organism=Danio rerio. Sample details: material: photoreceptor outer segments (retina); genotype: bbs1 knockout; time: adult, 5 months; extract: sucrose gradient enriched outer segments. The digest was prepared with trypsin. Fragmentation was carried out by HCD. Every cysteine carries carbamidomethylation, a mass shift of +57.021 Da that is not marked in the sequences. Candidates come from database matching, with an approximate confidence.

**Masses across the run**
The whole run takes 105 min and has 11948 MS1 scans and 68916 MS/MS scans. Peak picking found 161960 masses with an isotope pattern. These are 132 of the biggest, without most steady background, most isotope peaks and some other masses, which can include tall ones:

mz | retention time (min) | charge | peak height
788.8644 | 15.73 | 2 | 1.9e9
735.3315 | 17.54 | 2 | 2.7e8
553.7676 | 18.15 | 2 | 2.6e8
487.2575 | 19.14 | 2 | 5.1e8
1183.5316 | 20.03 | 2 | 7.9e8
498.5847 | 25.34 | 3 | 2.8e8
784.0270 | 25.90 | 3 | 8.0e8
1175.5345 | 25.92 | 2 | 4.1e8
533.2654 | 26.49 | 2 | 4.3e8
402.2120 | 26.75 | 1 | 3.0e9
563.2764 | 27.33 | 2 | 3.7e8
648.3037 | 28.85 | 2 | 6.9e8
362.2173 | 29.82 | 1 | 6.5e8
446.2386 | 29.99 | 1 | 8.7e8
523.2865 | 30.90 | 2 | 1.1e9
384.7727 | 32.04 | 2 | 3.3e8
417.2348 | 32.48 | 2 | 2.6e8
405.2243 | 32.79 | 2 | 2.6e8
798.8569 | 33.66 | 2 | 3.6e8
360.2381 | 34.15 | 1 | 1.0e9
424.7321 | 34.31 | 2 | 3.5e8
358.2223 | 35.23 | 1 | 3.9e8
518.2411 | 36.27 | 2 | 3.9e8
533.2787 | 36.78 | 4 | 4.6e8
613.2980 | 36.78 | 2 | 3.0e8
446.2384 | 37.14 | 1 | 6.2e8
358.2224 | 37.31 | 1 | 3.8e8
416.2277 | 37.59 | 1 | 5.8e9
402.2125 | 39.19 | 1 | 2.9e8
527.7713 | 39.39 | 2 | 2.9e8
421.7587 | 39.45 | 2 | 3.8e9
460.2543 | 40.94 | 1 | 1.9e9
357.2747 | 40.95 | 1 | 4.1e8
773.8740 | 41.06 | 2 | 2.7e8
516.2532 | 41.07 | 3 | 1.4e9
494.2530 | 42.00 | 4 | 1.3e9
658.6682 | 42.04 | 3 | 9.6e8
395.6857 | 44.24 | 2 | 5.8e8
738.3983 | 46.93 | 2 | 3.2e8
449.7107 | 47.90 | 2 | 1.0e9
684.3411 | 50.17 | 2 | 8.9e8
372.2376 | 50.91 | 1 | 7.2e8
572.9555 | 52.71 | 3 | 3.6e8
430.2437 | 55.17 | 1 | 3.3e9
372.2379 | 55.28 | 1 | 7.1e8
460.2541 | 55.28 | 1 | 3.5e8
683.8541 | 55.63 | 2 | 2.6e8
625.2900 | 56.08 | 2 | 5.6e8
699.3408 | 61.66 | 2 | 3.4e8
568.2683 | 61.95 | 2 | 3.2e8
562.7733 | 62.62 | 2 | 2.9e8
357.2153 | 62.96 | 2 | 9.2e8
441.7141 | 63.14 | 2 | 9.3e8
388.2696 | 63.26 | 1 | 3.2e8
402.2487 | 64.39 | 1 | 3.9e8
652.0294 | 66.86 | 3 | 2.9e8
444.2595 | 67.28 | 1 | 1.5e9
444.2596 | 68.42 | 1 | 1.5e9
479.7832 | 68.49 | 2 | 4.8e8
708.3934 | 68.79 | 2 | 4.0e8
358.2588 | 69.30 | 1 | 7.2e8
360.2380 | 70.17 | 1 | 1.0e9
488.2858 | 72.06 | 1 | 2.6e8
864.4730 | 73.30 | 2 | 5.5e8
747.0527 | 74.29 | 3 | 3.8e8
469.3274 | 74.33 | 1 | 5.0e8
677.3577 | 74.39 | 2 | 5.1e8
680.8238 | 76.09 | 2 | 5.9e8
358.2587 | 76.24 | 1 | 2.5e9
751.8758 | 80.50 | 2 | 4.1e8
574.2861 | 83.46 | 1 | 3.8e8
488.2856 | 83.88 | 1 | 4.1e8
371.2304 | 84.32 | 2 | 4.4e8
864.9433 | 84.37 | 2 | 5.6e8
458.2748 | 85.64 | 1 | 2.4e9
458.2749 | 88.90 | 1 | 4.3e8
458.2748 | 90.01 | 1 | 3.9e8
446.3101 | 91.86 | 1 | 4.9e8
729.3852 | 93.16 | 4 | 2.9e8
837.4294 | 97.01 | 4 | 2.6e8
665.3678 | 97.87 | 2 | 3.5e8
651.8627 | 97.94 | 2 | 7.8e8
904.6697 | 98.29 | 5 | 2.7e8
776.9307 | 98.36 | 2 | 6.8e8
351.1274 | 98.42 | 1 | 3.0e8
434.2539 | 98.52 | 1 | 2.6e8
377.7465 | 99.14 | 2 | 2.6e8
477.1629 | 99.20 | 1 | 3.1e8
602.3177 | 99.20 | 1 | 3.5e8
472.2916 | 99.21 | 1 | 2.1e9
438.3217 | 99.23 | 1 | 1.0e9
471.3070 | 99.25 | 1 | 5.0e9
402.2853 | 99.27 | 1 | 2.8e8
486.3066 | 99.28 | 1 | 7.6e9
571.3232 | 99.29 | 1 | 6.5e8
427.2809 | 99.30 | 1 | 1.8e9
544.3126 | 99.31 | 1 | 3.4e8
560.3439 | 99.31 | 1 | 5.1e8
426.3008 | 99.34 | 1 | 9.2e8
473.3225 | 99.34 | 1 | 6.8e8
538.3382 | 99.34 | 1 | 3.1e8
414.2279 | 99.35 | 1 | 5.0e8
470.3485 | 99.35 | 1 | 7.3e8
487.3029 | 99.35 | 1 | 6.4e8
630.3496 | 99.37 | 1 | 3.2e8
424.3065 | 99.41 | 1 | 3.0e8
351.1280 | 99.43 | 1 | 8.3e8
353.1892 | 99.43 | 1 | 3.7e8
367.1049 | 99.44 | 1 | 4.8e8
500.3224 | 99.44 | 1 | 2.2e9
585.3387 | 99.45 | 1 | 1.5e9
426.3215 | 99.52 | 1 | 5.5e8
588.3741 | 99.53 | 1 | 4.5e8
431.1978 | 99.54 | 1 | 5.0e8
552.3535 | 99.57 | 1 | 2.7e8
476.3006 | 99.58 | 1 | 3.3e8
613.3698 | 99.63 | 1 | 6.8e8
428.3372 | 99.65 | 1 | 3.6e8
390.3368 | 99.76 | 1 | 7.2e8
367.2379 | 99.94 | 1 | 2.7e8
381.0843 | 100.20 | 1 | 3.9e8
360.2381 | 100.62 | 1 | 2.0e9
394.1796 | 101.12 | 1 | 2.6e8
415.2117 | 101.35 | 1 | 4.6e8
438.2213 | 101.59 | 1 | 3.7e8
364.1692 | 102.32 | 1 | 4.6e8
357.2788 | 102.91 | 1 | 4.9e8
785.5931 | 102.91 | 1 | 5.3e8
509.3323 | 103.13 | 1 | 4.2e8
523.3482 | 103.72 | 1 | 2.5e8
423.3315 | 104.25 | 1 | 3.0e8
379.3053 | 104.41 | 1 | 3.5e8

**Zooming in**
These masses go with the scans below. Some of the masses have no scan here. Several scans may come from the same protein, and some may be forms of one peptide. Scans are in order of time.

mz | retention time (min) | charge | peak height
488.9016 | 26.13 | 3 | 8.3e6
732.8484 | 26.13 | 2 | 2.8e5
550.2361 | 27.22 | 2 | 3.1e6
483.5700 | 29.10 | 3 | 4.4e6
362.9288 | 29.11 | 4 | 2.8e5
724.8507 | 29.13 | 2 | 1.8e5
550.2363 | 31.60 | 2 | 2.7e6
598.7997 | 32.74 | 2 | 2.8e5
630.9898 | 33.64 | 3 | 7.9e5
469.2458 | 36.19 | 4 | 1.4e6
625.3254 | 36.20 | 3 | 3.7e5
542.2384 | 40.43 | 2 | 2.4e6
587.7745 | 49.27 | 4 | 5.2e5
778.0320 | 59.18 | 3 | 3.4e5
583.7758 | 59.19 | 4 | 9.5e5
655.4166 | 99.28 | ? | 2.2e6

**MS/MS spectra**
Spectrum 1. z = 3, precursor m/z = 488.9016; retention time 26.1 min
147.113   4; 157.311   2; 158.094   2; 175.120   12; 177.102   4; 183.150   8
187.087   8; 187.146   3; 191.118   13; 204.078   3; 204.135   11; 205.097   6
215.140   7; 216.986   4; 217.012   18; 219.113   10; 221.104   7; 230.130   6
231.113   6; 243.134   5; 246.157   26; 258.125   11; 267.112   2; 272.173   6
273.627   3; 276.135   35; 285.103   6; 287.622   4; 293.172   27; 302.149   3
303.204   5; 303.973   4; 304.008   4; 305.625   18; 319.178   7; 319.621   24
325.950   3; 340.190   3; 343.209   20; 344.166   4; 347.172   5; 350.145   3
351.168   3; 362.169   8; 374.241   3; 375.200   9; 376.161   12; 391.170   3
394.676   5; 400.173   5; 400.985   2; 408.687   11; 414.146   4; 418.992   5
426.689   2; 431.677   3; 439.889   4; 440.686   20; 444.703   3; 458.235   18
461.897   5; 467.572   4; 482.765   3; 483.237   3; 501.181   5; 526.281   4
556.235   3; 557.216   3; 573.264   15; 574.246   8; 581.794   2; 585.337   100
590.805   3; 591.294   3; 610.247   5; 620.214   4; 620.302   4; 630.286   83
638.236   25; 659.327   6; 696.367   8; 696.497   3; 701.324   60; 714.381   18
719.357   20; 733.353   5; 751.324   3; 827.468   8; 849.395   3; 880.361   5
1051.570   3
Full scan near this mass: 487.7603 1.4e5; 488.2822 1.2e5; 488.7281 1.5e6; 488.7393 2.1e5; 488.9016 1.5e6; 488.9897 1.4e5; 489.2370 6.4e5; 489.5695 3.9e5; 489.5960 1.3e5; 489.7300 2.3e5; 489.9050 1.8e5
Identified fragments: 158.094 (y1-NH3), 175.120 (y1), 221.104 (b2-CH4SO), 246.157 (y2), 285.103 (b2), 293.172 (y5^2+), 319.621 (b5^2+), 340.190 (internal LEP), 350.145 (b3-CH4SO), 375.200 (y3), 376.161 (b6^2+), 414.146 (b3), 431.677 (b7-H2O^2+), 439.889 (y11^3+), 440.686 (b7^2+), 467.572 (parent-CH4SO^3+), 482.765 (y8^2+), 501.181 (b4), 526.281 (y9^2+), 581.794 (y10-H2O^2+), 585.337 (y5), 590.805 (y10^2+), 638.236 (b5), 659.327 (y11^2+), 696.367 (y6-H2O), 714.381 (y6), 751.324 (b6), 827.468 (y7), 880.361 (b7), 1051.570 (y9)
Leading candidate: M(+15.99)HESHLEPIEAR
Confidence: 99%
Could also be: none

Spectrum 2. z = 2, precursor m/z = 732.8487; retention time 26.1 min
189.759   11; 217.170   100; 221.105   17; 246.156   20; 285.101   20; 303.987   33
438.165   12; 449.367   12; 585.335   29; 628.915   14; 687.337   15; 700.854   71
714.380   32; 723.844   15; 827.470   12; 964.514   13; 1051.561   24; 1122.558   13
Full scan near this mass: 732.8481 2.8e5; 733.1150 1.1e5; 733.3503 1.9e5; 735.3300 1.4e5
Same neutral mass as scan 1, at another charge and at about the same time. Shared peaks include scan 1's b2, y2, y5, y6, y7 and y9.
Identified fragments: 221.105 (b2-CH4SO), 246.156 (y2), 285.101 (b2), 585.335 (y5), 700.854 (parent-CH4SO^2+), 714.380 (y6), 723.844 (parent-H2O^2+), 827.470 (y7), 964.514 (y8), 1051.561 (y9)
Leading candidate: M(+15.99)HESHLEPIEAR
Confidence: 99%
Could also be: none

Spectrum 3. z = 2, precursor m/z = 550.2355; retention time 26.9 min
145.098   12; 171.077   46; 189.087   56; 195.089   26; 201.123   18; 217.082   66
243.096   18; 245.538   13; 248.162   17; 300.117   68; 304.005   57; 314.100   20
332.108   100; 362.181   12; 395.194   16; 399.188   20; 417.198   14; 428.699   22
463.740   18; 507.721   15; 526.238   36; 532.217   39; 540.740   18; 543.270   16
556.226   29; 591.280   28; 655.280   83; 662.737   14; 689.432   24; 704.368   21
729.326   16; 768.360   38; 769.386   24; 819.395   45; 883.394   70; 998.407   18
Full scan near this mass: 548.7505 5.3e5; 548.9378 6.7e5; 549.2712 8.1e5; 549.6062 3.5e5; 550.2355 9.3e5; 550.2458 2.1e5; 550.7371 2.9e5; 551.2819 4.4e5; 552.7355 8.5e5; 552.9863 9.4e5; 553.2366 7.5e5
Identified fragments: 189.087 (a2), 217.082 (b2), 248.162 (y2), 314.100 (b3-H2O), 332.108 (b3), 395.194 (y3), 526.238 (y4), 556.226 (b5-H2O), 591.280 (y5-CH4SO), 655.280 (y5), 704.368 (y6-CH4SO), 768.360 (y6), 819.395 (y7-CH4SO), 883.394 (y7), 998.407 (y8)
Leading candidate: TDDIEMM(+15.99)TK
Confidence: 95%
Could also be: none

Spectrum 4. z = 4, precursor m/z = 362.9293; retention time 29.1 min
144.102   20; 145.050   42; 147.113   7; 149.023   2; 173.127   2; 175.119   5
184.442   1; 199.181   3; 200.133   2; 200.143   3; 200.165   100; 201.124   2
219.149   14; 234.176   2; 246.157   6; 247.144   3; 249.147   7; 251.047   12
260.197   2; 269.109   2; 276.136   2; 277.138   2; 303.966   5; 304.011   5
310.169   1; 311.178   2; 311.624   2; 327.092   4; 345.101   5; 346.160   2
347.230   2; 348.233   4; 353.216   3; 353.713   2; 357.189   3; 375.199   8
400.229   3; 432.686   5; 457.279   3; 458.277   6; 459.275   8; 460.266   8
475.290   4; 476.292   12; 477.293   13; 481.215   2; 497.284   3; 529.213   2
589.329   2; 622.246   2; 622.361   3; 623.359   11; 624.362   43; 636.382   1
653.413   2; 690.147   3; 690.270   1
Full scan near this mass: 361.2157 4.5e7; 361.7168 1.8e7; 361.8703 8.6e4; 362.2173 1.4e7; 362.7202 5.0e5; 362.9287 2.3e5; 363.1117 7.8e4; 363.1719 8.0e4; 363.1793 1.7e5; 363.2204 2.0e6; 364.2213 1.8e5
Against scan 1, this peptide measures about 15.99 Da lighter. Recurring here: that scan's y1, y2 and y3. Shifted by that mass, divided by the ion's charge: scan 1's b2 to 269.109, b5 to 622.246, b5^2+ to 311.624, b7^2+ to 432.686.
Identified fragments: 175.119 (y1), 246.157 (y2), 269.109 (b2), 311.624 (b5^2+), 357.189 (y3-H2O), 375.199 (y3), 432.686 (b7^2+), 481.215 (b8^2+), 622.246 (b5)
Leading candidate: MHESHLEPIEAR
Confidence: 90%
Could also be: none

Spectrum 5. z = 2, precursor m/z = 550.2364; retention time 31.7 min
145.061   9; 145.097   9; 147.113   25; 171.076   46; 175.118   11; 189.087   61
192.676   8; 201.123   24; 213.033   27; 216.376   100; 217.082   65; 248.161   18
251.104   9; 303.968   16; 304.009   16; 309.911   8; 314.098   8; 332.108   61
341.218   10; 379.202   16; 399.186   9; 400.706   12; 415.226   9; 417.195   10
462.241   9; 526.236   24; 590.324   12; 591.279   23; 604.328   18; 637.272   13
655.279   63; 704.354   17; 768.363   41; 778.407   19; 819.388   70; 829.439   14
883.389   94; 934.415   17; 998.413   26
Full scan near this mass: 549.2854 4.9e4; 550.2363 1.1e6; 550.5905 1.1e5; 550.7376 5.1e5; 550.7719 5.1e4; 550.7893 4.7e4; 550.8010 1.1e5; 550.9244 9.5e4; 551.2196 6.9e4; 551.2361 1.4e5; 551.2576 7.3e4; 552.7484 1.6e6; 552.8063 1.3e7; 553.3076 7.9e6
Same precursor as scan 3, but 5 min later. A modification may sit on another residue here, which would move the fragments between the two sites. Shared peaks include scan 3's b2, b3, y2, y4, y5, y6, y7 and y8.
Identified fragments: 147.113 (y1), 189.087 (a2), 217.082 (b2), 248.161 (y2), 314.098 (b3-H2O), 332.108 (b3), 379.202 (y3), 462.241 (y4-CH4SO), 526.236 (y4), 591.279 (y5-CH4SO), 637.272 (y5-H2O), 655.279 (y5), 768.363 (y6), 819.388 (y7-CH4SO), 883.389 (y7), 934.415 (y8-CH4SO), 998.413 (y8)
Leading candidate: TDDIEM(+15.99)MTK
Confidence: 85%
Could also be: TDDIEMM(+15.99)TK (prob. 15%)
The doubt is over which residue is modified.

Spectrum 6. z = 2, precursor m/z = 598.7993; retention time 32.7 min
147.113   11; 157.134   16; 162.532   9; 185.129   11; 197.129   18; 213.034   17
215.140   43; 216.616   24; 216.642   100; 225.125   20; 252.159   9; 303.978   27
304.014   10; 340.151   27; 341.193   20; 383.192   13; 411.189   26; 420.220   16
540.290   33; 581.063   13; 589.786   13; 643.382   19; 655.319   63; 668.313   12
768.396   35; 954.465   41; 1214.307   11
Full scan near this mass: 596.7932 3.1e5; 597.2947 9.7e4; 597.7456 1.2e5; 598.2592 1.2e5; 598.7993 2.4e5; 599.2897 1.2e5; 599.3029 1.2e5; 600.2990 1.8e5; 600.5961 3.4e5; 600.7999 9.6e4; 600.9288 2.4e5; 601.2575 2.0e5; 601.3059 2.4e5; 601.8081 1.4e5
Identified fragments: 147.113 (y1), 157.134 (internal AL-CO), 185.129 (internal AL), 215.140 (a2), 225.125 (b2-H2O), 340.151 (b3-H2O), 341.193 (y3), 411.189 (b4-H2O), 420.220 (y8^2+), 540.290 (y5), 589.786 (parent-H2O^2+), 655.319 (y6), 768.396 (y7), 954.465 (y9)
Leading candidate: ELDALDAQHGK
Confidence: 99%
Could also be: none

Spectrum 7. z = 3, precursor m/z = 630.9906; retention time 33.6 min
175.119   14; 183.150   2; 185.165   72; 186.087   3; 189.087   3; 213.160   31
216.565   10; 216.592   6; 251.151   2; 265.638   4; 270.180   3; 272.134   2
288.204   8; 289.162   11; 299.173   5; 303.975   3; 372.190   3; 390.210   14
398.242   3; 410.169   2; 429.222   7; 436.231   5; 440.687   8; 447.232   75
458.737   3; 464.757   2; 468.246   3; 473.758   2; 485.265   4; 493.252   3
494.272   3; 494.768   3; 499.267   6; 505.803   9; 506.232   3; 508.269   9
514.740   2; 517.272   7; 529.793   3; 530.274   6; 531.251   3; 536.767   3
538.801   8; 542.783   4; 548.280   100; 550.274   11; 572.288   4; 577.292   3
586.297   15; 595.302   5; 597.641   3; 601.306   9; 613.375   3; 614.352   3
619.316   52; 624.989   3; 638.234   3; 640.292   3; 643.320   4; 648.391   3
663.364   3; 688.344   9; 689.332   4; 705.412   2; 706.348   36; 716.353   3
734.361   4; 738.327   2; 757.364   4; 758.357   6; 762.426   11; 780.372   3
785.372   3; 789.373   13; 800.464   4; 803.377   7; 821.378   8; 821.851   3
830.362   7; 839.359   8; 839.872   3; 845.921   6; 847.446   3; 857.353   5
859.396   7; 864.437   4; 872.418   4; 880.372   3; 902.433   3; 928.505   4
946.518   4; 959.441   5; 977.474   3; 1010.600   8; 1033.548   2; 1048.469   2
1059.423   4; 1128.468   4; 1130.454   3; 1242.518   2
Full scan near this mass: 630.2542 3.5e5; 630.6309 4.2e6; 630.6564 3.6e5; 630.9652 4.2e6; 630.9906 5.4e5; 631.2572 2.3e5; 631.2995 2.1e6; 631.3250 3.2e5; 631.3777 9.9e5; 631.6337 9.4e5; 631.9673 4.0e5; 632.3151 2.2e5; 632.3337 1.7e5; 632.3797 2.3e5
Identified fragments: no assignments
Leading candidate: no reliable match

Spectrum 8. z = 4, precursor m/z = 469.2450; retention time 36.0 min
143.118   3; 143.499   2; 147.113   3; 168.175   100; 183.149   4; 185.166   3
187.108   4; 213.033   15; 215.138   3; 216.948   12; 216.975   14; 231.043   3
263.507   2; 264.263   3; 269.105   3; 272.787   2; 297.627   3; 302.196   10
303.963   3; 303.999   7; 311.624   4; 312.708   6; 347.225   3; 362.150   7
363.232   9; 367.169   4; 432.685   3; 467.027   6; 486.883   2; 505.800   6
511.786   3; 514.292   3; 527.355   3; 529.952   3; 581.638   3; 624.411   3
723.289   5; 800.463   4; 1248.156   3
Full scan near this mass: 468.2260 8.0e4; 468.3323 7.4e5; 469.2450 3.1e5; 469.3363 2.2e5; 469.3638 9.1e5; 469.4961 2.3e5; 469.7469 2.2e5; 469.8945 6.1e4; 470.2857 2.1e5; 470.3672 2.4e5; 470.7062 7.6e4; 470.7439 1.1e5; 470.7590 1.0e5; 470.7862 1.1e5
Against scan 4, this peptide measures about 425.26 Da heavier. Recurring here: scan 4's b2, b5^2+ and b7^2+. Moved by the same mass: that scan's y3 to 800.463 (y7 here).
Identified fragments: 147.113 (y1), 269.105 (b2), 311.624 (b5^2+), 347.225 (y3), 432.685 (b7^2+), 505.800 (y9^2+), 581.638 (y15^3+), 800.463 (y7)
Leading candidate: MHESHLEPIEARPLSK
Confidence: 90%
Could also be: none

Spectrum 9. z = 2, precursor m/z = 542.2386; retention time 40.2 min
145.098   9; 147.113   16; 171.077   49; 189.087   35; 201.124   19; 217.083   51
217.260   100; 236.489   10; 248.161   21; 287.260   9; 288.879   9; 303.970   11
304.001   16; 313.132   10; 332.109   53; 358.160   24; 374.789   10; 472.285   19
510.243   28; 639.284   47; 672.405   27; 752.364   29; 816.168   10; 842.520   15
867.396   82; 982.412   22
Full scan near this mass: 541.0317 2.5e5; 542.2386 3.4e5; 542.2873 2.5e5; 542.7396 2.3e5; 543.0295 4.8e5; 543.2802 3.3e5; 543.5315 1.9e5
Compared with scan 3, the neutral mass is about 15.99 Da lighter. Shared peaks include that scan's b2, b3 and y2. Moved by the same mass: that scan's y4 to 510.243, y5 to 639.284, y6 to 752.364, y7 to 867.396, y8 to 982.412.
Identified fragments: 147.113 (y1), 189.087 (a2), 217.083 (b2), 248.161 (y2), 332.109 (b3), 358.160 (internal DIE), 510.243 (y4), 639.284 (y5), 752.364 (y6), 867.396 (y7), 982.412 (y8)
Leading candidate: TDDIEMMTK
Confidence: 99%
Could also be: none

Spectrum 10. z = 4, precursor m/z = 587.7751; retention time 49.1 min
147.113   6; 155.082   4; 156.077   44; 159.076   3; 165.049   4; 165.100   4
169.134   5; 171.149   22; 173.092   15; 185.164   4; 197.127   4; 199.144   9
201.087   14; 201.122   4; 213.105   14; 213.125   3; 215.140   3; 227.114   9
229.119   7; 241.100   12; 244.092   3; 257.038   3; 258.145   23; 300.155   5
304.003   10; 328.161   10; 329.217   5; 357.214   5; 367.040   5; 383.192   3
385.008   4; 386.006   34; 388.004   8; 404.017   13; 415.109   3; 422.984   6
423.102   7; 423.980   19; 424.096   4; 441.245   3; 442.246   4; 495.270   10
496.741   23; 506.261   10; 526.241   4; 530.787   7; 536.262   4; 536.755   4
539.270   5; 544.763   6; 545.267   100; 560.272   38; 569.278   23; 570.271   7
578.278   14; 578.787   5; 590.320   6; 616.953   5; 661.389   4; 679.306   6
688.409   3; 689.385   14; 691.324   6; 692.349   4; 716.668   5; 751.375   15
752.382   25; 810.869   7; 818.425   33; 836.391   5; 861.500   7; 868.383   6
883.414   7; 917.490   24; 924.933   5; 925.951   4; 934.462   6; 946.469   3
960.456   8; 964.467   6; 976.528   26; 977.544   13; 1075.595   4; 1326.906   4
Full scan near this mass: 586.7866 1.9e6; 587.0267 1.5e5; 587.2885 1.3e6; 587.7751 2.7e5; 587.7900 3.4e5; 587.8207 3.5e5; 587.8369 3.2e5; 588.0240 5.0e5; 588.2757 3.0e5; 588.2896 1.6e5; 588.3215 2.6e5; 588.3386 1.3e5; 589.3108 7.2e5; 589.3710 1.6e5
Identified fragments: 147.113 (y1), 173.092 (a2), 201.087 (b2), 526.241 (y4), 616.953 (y16^3+), 716.668 (y19^3+), 810.869 (y14^2+), 868.383 (y15^2+), 924.933 (y16^2+), 960.456 (y17^2+)
Leading candidate: AELDALDAQHGKTDDIEMM(+15.99)TK
Confidence: 45%
Could also be: AELDALDAQHGKTDDIEM(+15.99)MTK (prob. 45%)
The doubt is over which residue is modified.
Apparently also in the isolation window: VVDSLQLTATK/2 at m/z 587.84, with 199.144 (b2), 661.389 (y6), 861.500 (y8), 976.528 (y9), 1075.595 (y10)

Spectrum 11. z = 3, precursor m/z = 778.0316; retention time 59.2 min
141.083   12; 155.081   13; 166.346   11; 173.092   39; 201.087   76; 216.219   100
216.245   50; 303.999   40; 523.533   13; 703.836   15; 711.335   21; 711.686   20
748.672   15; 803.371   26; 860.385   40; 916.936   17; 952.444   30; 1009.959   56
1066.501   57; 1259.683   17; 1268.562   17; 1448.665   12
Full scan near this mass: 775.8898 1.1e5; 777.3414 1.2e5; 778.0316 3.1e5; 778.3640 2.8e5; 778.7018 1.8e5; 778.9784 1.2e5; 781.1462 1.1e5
Identified fragments: 173.092 (a2), 201.087 (b2), 711.335 (y19^3+), 860.385 (y15^2+), 916.936 (y16^2+), 952.444 (y17^2+), 1009.959 (y18^2+), 1066.501 (y19^2+), 1448.665 (b14-NH3)
Leading candidate: AELDALDAQHGKTDDIEMMTK
Confidence: 90%
Could also be: none

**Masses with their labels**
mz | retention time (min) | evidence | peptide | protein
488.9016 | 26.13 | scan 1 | M(+15.99)HESHLEPIEAR | slc1a2b
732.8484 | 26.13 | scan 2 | M(+15.99)HESHLEPIEAR | slc1a2b
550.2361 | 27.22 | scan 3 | TDDIEMM(+15.99)TK | slc1a2b
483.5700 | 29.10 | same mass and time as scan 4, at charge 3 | MHESHLEPIEAR | slc1a2b
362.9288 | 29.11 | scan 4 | MHESHLEPIEAR | slc1a2b
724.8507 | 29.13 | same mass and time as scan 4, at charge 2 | MHESHLEPIEAR | slc1a2b
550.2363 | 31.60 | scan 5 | TDDIEM(+15.99)MTK (site uncertain) | slc1a2b
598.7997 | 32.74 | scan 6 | ELDALDAQHGK | slc1a2b
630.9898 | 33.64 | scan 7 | unassigned | -
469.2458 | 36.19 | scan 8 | MHESHLEPIEARPLSK | slc1a2b
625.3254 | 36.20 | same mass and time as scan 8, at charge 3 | MHESHLEPIEARPLSK | slc1a2b
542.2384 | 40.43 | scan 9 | TDDIEMMTK | slc1a2b
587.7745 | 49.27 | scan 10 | AELDALDAQHGKTDDIEMM(+15.99)TK (site uncertain) | slc1a2b
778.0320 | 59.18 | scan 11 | AELDALDAQHGKTDDIEMMTK | slc1a2b
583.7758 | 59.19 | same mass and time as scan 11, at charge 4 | AELDALDAQHGKTDDIEMMTK | slc1a2b
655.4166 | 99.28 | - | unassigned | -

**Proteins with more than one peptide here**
- Scans 1, 2, 3, 4, 5, 6, 8, 9, 10 and 11: 5 peptides of Amino acid transporter (slc1a2b, A0A8N7UZX7). These scans cover residues 10-25 and 485-505 of its 562 residues.